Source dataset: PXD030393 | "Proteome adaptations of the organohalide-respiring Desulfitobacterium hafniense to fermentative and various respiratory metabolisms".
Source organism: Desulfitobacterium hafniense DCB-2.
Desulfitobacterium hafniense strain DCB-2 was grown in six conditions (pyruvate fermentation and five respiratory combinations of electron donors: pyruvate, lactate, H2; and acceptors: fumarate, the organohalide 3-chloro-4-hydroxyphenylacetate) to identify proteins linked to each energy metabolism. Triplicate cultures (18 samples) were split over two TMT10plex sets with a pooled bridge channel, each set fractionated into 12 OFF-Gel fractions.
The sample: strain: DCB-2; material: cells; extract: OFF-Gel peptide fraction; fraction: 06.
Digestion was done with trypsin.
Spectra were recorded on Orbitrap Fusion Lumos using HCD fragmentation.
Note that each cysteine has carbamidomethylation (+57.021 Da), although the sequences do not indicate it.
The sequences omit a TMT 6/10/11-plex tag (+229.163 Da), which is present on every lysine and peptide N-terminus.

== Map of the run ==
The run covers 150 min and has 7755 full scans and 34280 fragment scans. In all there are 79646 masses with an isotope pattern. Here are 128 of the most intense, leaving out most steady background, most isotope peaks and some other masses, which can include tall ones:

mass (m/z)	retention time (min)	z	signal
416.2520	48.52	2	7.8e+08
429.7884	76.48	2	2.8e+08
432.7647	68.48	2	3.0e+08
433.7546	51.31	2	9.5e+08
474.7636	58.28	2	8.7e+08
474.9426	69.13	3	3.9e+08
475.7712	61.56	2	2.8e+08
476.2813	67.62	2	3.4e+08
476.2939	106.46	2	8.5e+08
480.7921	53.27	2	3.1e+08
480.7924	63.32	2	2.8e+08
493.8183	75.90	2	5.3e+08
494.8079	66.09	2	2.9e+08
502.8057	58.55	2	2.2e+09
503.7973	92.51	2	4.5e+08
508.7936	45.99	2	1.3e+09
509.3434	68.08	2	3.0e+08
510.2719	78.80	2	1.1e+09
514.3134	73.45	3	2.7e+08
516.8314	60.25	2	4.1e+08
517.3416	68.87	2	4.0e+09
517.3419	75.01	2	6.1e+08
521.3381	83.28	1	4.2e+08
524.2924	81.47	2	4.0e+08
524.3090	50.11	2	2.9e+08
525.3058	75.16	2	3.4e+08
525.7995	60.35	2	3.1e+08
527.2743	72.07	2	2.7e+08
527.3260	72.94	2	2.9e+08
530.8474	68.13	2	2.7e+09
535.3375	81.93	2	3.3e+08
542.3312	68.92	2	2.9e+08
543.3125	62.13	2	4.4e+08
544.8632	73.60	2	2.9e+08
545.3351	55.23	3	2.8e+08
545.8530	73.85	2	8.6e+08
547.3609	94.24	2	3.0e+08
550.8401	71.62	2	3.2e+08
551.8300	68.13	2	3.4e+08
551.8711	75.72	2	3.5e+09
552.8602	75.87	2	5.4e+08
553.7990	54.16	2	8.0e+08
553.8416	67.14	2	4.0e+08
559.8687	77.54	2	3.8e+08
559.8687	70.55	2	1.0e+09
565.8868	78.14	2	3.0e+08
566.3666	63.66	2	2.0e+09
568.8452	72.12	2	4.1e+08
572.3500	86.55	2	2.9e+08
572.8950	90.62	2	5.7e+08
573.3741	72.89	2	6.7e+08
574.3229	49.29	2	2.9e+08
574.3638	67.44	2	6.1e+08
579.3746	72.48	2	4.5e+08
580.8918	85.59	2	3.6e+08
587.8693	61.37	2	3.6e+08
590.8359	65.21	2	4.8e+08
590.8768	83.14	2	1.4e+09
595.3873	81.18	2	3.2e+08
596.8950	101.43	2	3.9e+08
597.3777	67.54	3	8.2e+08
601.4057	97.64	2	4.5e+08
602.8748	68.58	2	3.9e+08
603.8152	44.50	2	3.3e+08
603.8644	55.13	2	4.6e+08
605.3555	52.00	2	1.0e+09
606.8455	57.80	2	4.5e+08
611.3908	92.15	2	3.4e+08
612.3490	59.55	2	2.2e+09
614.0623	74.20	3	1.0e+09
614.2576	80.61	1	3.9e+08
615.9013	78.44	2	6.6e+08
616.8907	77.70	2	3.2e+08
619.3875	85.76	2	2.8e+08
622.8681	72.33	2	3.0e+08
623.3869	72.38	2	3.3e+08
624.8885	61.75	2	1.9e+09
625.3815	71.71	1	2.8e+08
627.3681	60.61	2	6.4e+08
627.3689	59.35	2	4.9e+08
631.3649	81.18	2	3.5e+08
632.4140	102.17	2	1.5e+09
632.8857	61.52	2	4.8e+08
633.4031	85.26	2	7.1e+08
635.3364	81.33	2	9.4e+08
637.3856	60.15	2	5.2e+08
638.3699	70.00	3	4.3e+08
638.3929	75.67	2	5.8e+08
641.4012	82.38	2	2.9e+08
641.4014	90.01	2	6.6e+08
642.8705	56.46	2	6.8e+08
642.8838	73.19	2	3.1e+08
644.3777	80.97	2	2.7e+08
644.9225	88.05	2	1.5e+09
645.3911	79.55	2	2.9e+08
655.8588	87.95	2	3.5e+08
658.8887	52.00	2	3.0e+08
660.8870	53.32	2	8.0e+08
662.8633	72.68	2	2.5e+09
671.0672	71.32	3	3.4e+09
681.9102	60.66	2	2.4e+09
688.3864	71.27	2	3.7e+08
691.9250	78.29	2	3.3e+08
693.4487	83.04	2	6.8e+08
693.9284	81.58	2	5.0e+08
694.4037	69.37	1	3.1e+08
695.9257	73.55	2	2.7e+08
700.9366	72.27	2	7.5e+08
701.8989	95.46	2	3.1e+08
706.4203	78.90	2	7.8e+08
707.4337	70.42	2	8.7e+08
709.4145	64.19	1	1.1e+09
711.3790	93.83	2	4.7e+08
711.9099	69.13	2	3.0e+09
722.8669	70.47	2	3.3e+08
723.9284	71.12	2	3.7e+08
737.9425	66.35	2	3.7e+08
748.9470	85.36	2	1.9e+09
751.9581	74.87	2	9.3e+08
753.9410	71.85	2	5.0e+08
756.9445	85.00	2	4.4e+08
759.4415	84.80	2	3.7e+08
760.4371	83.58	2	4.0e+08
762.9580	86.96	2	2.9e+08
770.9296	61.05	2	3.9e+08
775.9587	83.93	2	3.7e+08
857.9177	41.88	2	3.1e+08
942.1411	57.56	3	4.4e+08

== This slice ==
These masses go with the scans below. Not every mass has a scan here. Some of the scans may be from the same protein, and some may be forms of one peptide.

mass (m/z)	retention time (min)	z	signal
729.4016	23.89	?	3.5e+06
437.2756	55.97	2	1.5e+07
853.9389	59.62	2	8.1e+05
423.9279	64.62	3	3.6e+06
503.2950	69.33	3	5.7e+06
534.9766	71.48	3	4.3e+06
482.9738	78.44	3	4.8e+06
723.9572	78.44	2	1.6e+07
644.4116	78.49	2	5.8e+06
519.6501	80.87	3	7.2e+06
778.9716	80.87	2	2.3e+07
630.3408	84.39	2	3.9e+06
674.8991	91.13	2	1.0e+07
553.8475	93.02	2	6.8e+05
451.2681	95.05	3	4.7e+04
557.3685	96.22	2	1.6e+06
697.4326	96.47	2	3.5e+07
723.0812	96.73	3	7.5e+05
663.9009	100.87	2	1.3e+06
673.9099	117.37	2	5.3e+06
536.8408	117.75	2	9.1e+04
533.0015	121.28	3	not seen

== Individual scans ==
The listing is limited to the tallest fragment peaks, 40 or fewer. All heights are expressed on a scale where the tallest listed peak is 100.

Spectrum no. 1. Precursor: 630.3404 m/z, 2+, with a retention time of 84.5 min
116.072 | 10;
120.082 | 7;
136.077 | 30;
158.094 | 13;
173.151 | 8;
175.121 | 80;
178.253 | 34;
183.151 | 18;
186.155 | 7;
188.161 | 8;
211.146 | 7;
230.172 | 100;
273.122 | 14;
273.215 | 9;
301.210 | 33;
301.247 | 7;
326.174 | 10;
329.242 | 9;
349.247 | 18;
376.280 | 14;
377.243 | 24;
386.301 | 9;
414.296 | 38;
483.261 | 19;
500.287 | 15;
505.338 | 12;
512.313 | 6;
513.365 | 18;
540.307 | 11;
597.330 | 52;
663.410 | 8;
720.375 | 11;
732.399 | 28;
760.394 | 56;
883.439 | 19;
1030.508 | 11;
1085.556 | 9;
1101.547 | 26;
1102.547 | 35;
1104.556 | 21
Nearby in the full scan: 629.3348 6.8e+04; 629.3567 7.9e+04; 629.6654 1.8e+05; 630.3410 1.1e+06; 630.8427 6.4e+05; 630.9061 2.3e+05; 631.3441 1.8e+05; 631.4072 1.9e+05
What each peak is: 175.121 (y1 +R) | 500.287 (y4 +PID) | 720.375 (y6 +GY) | 883.439 (y7 +Y) | 377.243 (b1 +F) | 540.307 (b2 +Y) | 597.330 (b3 +G) | 760.394 (b4 +Y) | 1085.556 (b7 +PID) | 158.094 (y1-NH3) | 273.122 (y2-NH3) | 483.261 (y4-NH3) | 349.247 (a1) | 512.313 (a2) | 732.399 (a4) | 183.151 (PI-CO internal) | 211.146 (PI internal) | 326.174 (PID internal) | 120.082 (immonium F) | 136.077 (immonium Y) | 230.172 (tag ion)
Top hit: FYGYPIDR - 99%

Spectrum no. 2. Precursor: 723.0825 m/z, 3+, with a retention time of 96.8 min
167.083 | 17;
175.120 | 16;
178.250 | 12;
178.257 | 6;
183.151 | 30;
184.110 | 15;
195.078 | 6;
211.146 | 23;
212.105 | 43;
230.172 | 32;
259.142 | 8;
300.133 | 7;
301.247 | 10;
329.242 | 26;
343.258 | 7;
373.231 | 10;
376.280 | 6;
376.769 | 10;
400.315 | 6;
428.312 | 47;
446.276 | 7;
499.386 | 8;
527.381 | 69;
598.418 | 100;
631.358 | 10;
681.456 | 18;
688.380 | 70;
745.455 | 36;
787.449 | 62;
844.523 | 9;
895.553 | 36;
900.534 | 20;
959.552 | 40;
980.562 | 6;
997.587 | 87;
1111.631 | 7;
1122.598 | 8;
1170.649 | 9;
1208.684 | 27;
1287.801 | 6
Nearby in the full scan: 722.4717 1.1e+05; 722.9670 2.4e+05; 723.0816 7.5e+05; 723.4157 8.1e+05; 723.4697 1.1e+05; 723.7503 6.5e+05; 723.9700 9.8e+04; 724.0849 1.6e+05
What each peak is: 175.120 (y1 +R) | 446.276 (y4 +GIT) | 631.358 (y6 +GQ) | 688.380 (y7 +G) | 787.449 (y8 +V) | 900.534 (y9 +L) | 997.587 (y10 +P) | 1111.631 (y11 +N) | 1208.684 (y12 +P) | 329.242 (b1 +V) | 428.312 (b2 +V) | 527.381 (b3 +V) | 598.418 (b4 +A) | 745.455 (b5 +M(ox)) | 844.523 (b6 +V) | 959.552 (b7 +D) | 1170.649 (b9 +PN) | 259.142 (y2-NH3) | 980.562 (y10-NH3) | 681.456 (b5-CH4SO) | 895.553 (b7-CH4SO) | 301.247 (a1) | 400.315 (a2) | 499.386 (a3) | 183.151 (PL-CO internal) | 184.110 (PN-CO internal) | 211.146 (PL internal) | 212.105 (PN internal) | 300.133 (GGQG internal) | 230.172 (tag ion)
Top hit: VVVAM(ox)VDPNPLVGGQGITR - 99%

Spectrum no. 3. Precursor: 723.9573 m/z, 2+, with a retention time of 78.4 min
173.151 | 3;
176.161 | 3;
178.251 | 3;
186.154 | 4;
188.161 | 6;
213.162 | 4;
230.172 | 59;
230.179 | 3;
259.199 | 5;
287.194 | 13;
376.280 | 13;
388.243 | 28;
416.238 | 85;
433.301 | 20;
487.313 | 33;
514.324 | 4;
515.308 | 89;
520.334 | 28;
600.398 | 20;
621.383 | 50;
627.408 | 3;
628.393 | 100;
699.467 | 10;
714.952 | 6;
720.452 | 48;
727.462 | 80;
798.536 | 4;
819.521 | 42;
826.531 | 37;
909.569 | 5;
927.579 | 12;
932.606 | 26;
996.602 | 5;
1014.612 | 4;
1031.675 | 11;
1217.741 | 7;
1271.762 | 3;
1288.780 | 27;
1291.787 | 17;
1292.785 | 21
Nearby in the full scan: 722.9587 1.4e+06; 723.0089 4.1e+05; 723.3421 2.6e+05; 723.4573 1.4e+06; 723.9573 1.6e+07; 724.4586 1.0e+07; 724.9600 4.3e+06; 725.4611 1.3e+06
What each peak is: 376.280 (y1 +K) | 433.301 (y2 +G) | 520.334 (y3 +S) | 621.383 (y4 +T) | 720.452 (y5 +V) | 819.521 (y6 +V) | 932.606 (y7 +I) | 1031.675 (y8 +V) | 287.194 (b1 +G) | 416.238 (b2 +E) | 515.308 (b3 +V) | 628.393 (b4 +I) | 727.462 (b5 +V) | 826.531 (b6 +V) | 927.579 (b7 +T) | 1014.612 (b8 +S) | 909.569 (b7-H2O) | 996.602 (b8-H2O) | 259.199 (a1) | 388.243 (a2) | 487.313 (a3) | 600.398 (a4) | 699.467 (a5) | 798.536 (a6) | 714.952 (parent-H2O++) | 213.162 (VI internal) | 230.172 (tag ion)
Top hit: GEVIVVTSGK - 99%

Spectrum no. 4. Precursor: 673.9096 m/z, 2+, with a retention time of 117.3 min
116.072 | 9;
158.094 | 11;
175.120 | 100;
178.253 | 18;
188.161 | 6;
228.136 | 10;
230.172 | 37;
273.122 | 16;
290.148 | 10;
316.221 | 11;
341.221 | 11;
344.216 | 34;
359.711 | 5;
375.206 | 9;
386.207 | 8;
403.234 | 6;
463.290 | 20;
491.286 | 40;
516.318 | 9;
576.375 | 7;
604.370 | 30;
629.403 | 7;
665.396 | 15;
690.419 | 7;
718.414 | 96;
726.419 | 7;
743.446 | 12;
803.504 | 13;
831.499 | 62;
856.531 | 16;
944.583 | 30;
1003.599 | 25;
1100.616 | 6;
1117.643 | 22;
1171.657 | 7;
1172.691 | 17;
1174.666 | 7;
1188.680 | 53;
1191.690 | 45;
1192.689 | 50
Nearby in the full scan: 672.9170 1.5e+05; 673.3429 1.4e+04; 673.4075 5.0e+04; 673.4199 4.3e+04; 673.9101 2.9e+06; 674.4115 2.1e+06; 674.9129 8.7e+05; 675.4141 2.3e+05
What each peak is: 175.120 (y1 +R) | 290.148 (y2 +D) | 403.234 (y3 +I) | 516.318 (y4 +L) | 629.403 (y5 +L) | 743.446 (y6 +N) | 856.531 (y7 +L) | 1003.599 (y8 +F) | 344.216 (b1 +N) | 491.286 (b2 +F) | 604.370 (b3 +L) | 718.414 (b4 +N) | 831.499 (b5 +L) | 944.583 (b6 +L) | 1172.691 (b8 +ID) | 158.094 (y1-NH3) | 273.122 (y2-NH3) | 386.207 (y3-NH3) | 726.419 (y6-NH3) | 316.221 (a1) | 463.290 (a2) | 576.375 (a3) | 690.419 (a4) | 803.504 (a5) | 665.396 (parent-NH3++) | 228.136 (LN internal) | 341.221 (LNL internal) | 375.206 (FLN internal) | 230.172 (tag ion)
Top hit: NFLNLLIDR - 99%

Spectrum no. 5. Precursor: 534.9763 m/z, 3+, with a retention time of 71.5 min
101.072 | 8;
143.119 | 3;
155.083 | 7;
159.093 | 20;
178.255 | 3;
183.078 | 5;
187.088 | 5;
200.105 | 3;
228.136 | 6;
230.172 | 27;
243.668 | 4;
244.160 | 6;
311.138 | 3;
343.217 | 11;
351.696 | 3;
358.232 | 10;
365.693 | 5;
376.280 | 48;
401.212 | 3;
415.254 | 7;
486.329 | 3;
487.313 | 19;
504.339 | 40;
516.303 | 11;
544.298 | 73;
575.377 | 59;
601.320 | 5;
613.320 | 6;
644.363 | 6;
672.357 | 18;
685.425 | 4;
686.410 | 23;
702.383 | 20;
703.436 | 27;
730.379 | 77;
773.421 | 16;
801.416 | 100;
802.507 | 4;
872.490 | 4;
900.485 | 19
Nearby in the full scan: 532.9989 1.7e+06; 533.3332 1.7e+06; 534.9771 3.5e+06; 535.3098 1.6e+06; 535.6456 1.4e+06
What each peak is: 376.280 (y1 +K) | 504.339 (y2 +Q) | 575.377 (y3 +A) | 703.436 (y4 +Q) | 802.507 (y5 +V) | 358.232 (b1 +Q) | 415.254 (b2 +G) | 544.298 (b3 +E) | 730.379 (b4 +W) | 801.416 (b5 +A) | 900.485 (b6 +V) | 486.329 (y2-H2O) | 487.313 (y2-NH3) | 244.160 (y2-NH3++) | 685.425 (y4-H2O) | 686.410 (y4-NH3) | 516.303 (a3) | 702.383 (a4) | 773.421 (a5) | 872.490 (a6) | 200.105 (QA internal) | 228.136 (VQ internal) | 101.072 (immonium Q) | 159.093 (immonium W) | 230.172 (tag ion)
Top hit: QGEWAVQAQK - 99%

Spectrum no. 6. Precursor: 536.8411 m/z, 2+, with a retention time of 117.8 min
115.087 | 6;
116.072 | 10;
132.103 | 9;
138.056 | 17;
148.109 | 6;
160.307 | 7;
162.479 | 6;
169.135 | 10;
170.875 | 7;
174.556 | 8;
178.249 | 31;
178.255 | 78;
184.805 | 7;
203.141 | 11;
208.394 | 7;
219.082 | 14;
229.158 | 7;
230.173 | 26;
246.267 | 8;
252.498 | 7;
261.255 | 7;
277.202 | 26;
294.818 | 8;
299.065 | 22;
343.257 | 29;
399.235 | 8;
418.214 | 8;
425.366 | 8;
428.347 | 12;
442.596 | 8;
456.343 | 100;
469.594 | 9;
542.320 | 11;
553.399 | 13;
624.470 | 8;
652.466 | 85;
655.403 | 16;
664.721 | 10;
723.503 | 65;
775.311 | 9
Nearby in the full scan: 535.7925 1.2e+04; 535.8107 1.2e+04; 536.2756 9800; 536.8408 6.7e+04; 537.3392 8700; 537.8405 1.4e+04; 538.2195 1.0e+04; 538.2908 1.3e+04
What each peak is: 132.103 (y1 +L) | 203.141 (y2 +A) | 343.257 (b1 +L) | 456.343 (b2 +L) | 553.399 (b3 +P) | 652.466 (b4 +V) | 723.503 (b5 +A) | 428.347 (a2) | 624.470 (a4) | 219.082 (AM(ox) internal) | 230.173 (tag ion)
Top hit: LLPVAM(ox)AL - 99%

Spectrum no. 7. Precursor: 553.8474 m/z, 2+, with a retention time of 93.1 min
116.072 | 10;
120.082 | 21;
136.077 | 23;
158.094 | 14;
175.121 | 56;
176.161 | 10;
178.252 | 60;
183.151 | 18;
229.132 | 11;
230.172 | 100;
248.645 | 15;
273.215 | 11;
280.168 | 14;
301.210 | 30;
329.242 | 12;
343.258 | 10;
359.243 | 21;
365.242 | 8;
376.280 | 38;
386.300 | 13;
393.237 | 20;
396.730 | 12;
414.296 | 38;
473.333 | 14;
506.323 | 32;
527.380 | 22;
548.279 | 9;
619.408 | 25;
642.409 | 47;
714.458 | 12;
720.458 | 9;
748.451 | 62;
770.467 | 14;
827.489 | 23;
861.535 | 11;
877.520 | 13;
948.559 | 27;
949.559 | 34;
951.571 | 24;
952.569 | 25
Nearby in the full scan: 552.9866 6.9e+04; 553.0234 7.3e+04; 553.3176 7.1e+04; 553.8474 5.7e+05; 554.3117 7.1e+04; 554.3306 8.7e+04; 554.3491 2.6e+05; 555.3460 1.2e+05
What each peak is: 175.121 (y1 +R) | 359.243 (y3 +IA) | 714.458 (y6 +LLE) | 393.237 (b1 +Y) | 506.323 (b2 +L) | 619.408 (b3 +L) | 748.451 (b4 +E) | 861.535 (b5 +I) | 158.094 (y1-NH3) | 229.132 (y2-NH3) | 365.242 (a1) | 720.458 (a4) | 136.077 (immonium Y) | 230.172 (tag ion)
Top hit: YLLEIAR - 99%

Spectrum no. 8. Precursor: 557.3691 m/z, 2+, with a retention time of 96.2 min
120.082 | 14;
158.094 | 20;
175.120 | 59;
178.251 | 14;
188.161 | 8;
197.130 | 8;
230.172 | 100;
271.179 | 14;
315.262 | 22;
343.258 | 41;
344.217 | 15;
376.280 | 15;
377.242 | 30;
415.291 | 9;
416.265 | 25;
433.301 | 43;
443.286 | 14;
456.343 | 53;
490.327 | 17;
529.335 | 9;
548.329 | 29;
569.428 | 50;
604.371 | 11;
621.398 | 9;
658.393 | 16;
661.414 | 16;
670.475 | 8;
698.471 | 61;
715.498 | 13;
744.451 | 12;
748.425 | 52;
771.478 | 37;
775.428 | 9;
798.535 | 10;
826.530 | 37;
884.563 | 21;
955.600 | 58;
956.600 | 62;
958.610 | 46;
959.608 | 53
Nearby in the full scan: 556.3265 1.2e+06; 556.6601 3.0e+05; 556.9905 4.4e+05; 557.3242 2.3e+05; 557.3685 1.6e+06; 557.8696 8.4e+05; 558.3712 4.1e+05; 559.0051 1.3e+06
What each peak is: 175.120 (y1 +R) | 416.265 (y3 +QL) | 658.393 (y5 +LE) | 771.478 (y6 +L) | 343.258 (b1 +L) | 456.343 (b2 +L) | 569.428 (b3 +L) | 698.471 (b4 +E) | 826.530 (b5 +Q) | 158.094 (y1-NH3) | 271.179 (y2-NH3) | 377.242 (y6-H2O++) | 315.262 (a1) | 670.475 (a4) | 798.535 (a5) | 230.172 (tag ion)
Top hit: LLLEQLR - 99%

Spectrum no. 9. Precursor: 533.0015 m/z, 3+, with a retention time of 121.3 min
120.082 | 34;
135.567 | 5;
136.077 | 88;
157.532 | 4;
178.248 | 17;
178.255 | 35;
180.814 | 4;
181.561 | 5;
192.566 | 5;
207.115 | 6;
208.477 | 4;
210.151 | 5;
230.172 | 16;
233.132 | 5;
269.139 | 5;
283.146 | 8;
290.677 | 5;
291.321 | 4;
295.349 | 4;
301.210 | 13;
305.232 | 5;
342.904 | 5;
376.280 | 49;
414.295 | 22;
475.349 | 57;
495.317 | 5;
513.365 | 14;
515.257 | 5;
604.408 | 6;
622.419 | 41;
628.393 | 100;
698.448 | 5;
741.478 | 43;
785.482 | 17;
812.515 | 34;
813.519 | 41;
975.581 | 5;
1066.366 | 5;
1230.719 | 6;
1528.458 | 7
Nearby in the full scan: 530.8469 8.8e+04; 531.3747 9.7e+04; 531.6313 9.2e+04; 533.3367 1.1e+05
What each peak is: 376.280 (y1 +K) | 475.349 (y2 +V) | 622.419 (y3 +F) | 785.482 (y4 +Y) | 301.210 (b1 +A) | 414.295 (b2 +L) | 513.365 (b3 +V) | 628.393 (b4 +D) | 741.478 (b5 +L) | 812.515 (b6 +A) | 975.581 (b7 +Y) | 604.408 (y3-H2O) | 120.082 (immonium F) | 136.077 (immonium Y) | 230.172 (tag ion)
Top hit: ALVDLAYFVK - 99%

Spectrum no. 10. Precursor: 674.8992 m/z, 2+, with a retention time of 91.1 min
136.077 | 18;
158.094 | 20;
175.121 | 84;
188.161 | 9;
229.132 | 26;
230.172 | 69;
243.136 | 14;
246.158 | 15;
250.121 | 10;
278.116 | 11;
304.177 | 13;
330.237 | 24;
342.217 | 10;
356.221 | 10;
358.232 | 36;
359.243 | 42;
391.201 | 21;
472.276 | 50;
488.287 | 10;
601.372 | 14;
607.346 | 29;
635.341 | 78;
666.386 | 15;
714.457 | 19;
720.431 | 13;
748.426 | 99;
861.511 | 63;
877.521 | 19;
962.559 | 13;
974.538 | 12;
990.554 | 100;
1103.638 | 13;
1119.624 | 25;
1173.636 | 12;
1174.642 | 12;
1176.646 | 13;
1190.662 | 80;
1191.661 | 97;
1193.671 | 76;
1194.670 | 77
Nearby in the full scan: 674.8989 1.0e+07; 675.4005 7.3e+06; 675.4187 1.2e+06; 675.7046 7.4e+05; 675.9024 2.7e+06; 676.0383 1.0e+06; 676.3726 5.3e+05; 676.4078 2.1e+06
Compared with scan 7, this peptide measures about 242.10 Da heavier. Recurring here: scan 7's y1, y3 and y6. Moved by the same mass: that scan's b1 to 635.341 (b3 here), b2 to 748.426 (b4 here), b3 to 861.511 (b5 here), b4 to 990.554 (b6 here), b5 to 1103.638 (b7 here).
What each peak is: 175.121 (y1 +R) | 246.158 (y2 +A) | 359.243 (y3 +I) | 488.287 (y4 +E) | 601.372 (y5 +L) | 714.457 (y6 +L) | 877.521 (y7 +Y) | 358.232 (b1 +Q) | 472.276 (b2 +N) | 635.341 (b3 +Y) | 748.426 (b4 +L) | 861.511 (b5 +L) | 990.554 (b6 +E) | 1103.638 (b7 +I) | 158.094 (y1-NH3) | 229.132 (y2-NH3) | 342.217 (y3-NH3) | 974.538 (y8-NH3) | 330.237 (a1) | 607.346 (a3) | 720.431 (a4) | 962.559 (a6) | 666.386 (parent-NH3++) | 243.136 (LE internal) | 250.121 (NY-CO internal) | 278.116 (NY internal) | 356.221 (LLE internal) | 391.201 (NYL internal) | 136.077 (immonium Y) | 230.172 (tag ion)
Top hit: QNYLLEIAR - 99%

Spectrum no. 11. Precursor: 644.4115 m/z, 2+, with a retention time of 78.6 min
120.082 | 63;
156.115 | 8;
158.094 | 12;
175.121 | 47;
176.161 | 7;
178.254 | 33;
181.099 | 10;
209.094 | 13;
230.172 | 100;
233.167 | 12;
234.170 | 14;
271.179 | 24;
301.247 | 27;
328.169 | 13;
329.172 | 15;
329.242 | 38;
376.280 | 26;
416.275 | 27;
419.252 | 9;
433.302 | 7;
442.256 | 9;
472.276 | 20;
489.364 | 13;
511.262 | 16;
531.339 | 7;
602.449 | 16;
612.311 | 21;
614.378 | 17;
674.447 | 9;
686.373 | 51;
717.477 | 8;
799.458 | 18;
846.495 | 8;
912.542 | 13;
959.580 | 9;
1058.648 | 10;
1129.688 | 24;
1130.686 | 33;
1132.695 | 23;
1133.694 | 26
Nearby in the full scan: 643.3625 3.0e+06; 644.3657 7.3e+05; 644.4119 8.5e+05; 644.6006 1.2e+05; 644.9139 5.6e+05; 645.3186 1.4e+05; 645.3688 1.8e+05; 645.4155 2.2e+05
What each peak is: 376.280 (y1 +K) | 489.364 (y2 +L) | 602.449 (y3 +I) | 717.477 (y4 +D) | 472.276 (b3 +GGQ) | 686.373 (b5 +VD) | 799.458 (b6 +I) | 912.542 (b7 +L) | 230.172 (tag ion)
Top hit: GGQVDILK - 99%

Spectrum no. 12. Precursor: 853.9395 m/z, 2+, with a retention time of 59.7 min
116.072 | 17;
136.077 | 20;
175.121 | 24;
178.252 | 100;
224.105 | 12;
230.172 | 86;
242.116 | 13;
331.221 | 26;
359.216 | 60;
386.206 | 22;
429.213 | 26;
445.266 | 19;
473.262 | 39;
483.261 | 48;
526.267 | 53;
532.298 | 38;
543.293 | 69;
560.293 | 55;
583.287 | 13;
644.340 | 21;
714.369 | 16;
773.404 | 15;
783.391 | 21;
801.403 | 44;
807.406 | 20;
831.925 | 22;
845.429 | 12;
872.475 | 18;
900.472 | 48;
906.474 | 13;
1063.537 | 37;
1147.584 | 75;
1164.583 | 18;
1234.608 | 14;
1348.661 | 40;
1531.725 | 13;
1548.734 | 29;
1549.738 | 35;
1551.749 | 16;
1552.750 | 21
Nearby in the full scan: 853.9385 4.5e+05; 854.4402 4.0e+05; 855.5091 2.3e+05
What each peak is: 175.121 (y1 +R) | 543.293 (y5) | 644.340 (y6 +T) | 807.406 (y7 +Y) | 906.474 (y8 +V) | 1147.584 (y11 +PGS) | 1234.608 (y12 +S) | 1348.661 (y13 +N) | 359.216 (b1 +E) | 473.262 (b2 +N) | 560.293 (b3 +S) | 714.369 (b5 +PG) | 801.403 (b6 +S) | 900.472 (b7 +V) | 1063.537 (b8 +Y) | 1164.583 (b9 +T) | 429.213 (y4-NH3) | 526.267 (y5-NH3) | 783.391 (b6-H2O) | 331.221 (a1) | 445.266 (a2) | 532.298 (a3) | 773.404 (a6) | 872.475 (a7) | 845.429 (parent-NH3++) | 224.105 (SPG-H2O internal) | 242.116 (SPG internal) | 136.077 (immonium Y) | 230.172 (tag ion)
Top hit: ENSPGSVYTPPSSR - 99%

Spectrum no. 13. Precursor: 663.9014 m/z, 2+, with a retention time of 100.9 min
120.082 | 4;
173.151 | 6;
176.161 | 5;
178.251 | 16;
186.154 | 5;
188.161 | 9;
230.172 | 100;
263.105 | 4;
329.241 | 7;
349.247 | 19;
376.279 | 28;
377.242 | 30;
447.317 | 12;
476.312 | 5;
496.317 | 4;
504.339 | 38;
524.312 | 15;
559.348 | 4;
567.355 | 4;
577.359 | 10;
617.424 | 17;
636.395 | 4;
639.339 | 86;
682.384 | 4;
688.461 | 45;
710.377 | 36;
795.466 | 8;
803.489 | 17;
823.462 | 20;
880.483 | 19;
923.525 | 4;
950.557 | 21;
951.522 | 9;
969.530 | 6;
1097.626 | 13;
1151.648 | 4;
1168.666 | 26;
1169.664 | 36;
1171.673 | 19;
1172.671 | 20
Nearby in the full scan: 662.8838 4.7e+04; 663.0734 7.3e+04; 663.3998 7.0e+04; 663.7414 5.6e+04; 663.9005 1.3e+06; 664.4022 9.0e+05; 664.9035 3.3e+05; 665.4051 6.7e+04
What each peak is: 376.279 (y1 +K) | 447.317 (y2 +A) | 504.339 (y3 +G) | 617.424 (y4 +L) | 688.461 (y5 +A) | 803.489 (y6 +D) | 950.557 (y7 +F) | 377.242 (b1 +F) | 524.312 (b2 +F) | 639.339 (b3 +D) | 710.377 (b4 +A) | 823.462 (b5 +L) | 880.483 (b6 +G) | 951.522 (b7 +A) | 349.247 (a1) | 496.317 (a2) | 682.384 (a4) | 795.466 (a5) | 923.525 (a7) | 263.105 (FD internal) | 120.082 (immonium F) | 230.172 (tag ion)
Top hit: FFDALGAK - 99%

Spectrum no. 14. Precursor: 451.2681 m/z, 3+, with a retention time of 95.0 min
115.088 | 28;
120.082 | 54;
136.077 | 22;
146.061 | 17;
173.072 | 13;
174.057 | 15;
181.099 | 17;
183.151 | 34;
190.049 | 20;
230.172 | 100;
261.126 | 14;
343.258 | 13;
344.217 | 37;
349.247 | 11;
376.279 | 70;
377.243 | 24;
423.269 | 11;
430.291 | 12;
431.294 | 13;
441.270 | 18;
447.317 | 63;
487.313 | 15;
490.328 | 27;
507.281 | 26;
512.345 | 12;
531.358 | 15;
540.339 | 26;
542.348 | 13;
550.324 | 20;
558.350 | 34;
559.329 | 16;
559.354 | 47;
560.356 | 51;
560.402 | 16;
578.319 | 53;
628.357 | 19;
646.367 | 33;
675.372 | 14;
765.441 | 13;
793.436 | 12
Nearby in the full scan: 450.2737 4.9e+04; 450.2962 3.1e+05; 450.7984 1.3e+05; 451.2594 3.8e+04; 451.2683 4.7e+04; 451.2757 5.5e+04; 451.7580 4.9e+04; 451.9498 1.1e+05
What each peak is: none made
Top hit: no confident match

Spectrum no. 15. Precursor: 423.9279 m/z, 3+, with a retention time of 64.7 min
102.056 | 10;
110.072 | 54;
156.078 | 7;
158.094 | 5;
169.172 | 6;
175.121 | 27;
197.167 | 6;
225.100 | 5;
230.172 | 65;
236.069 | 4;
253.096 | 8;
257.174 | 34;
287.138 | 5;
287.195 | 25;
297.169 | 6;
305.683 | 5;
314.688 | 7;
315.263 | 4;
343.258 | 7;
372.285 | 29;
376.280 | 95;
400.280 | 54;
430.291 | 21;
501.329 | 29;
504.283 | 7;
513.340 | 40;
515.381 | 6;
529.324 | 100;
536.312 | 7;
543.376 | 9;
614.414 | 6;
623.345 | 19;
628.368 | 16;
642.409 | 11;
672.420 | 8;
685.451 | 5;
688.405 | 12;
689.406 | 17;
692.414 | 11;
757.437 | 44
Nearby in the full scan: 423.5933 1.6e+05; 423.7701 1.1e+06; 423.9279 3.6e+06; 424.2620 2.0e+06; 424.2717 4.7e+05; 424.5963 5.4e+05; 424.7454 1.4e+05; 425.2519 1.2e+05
What each peak is: 376.280 (y1 +K) | 513.340 (y2 +H) | 257.174 (y2++) | 628.368 (y3 +D) | 314.688 (y3++) | 287.195 (b1 +G) | 400.280 (b2 +I) | 529.324 (b3 +E) | 642.409 (b4 +I) | 757.437 (b5 +D) | 305.683 (y3-H2O++) | 372.285 (a2) | 501.329 (a3) | 614.414 (a4) | 225.100 (DH-CO internal) | 253.096 (DH internal) | 102.056 (immonium E) | 110.072 (immonium H) | 230.172 (tag ion)
Top hit: GIEIDHK - 99%

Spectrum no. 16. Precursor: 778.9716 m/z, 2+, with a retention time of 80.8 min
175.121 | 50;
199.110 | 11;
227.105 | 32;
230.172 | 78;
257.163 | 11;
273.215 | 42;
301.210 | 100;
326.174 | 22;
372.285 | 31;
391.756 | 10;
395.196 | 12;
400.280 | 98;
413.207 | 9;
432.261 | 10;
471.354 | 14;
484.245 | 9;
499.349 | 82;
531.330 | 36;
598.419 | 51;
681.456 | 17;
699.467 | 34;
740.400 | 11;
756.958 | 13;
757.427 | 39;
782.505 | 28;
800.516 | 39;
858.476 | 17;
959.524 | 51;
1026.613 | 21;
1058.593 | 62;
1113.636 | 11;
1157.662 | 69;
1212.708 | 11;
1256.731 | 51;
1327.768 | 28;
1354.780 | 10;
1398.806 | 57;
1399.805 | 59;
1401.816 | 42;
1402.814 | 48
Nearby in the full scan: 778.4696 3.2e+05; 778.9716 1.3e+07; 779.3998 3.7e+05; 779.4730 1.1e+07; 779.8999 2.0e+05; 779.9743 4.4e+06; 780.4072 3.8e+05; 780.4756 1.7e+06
What each peak is: 175.121 (y1 +R) | 432.261 (y4 +SAV) | 531.330 (y5 +V) | 757.427 (y7 +PE) | 858.476 (y8 +T) | 959.524 (y9 +T) | 1058.593 (y10 +V) | 1157.662 (y11 +V) | 1256.731 (y12 +V) | 301.210 (b1 +A) | 400.280 (b2 +V) | 499.349 (b3 +V) | 598.419 (b4 +V) | 699.467 (b5 +T) | 800.516 (b6 +T) | 1026.613 (b8 +PE) | 1212.708 (b10 +VS) | 257.163 (y2-NH3) | 740.400 (y7-NH3) | 681.456 (b5-H2O) | 782.505 (b6-H2O) | 273.215 (a1) | 372.285 (a2) | 471.354 (a3) | 199.110 (TP internal) | 227.105 (PE internal) | 326.174 (PEV internal) | 413.207 (PEVS internal) | 484.245 (PEVSA internal) | 230.172 (tag ion)
Top hit: AVVVTTPEVSAVR - 99%

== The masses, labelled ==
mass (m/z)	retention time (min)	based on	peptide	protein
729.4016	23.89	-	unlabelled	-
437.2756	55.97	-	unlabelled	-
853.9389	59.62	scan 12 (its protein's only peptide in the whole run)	ENSPGSVYTPPSSR	Peptidase U62 modulator of DNA gyrase (B8FT80) (rests on one peptide)
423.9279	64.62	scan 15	GIEIDHK	Uncharacterized protein (B8G204)
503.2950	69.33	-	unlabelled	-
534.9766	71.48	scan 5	QGEWAVQAQK	Major membrane immunogen, membrane-anchored lipoprotein (B8FP30)
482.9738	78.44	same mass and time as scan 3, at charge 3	GEVIVVTSGK	Septum site-determining protein MinD (B8FUT1)
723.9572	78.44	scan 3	GEVIVVTSGK	Septum site-determining protein MinD (B8FUT1)
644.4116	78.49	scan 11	GGQVDILK	Ribosome biogenesis GTPase A (B8FRK9)
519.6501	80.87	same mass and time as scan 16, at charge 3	AVVVTTPEVSAVR	Septum site-determining protein MinD (B8FUT1)
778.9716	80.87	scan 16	AVVVTTPEVSAVR	Septum site-determining protein MinD (B8FUT1)
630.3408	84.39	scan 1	FYGYPIDR	Polyprenyl synthetase (B8G2M9)
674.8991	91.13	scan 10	QNYLLEIAR	atpH
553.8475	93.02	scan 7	YLLEIAR	atpH
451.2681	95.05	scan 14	unlabelled	-
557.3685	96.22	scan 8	LLLEQLR	Ribosome biogenesis GTPase A (B8FRK9)
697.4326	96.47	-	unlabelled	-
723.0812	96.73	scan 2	VVVAM(ox)VDPNPLVGGQGITR	Riboflavin biosynthesis protein RibD (B8FXB3)
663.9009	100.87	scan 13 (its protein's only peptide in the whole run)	FFDALGAK	Non-specific serine/threonine protein kinase (B8FUB3) (rests on one peptide)
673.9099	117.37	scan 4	NFLNLLIDR	atpH
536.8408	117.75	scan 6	LLPVAM(ox)AL	Polyprenyl synthetase (B8G2M9)
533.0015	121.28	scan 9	ALVDLAYFVK	Polyprenyl synthetase (B8G2M9)

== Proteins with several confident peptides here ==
- Scans 1, 6 and 9: 3 peptides of Polyprenyl synthetase (Dhaf_3361, B8G2M9). These scans cover residues 58-73 and 309-318 of its 322 residues.
- Scans 3 and 16: 2 peptides of Septum site-determining protein MinD (Dhaf_4346, B8FUT1). These scans cover residues 2-11 and 138-150 of its 264 residues.
- Scans 4, 7 and 10: 3 peptides of ATP synthase subunit delta (atpH, B8FZ37). These scans cover residues 75-83 and 86-94 of its 178 residues.
- Scans 8 and 11: 2 peptides of Ribosome biogenesis GTPase A (Dhaf_3753, B8FRK9). These scans cover residues 16-22 and 245-252 of its 276 residues.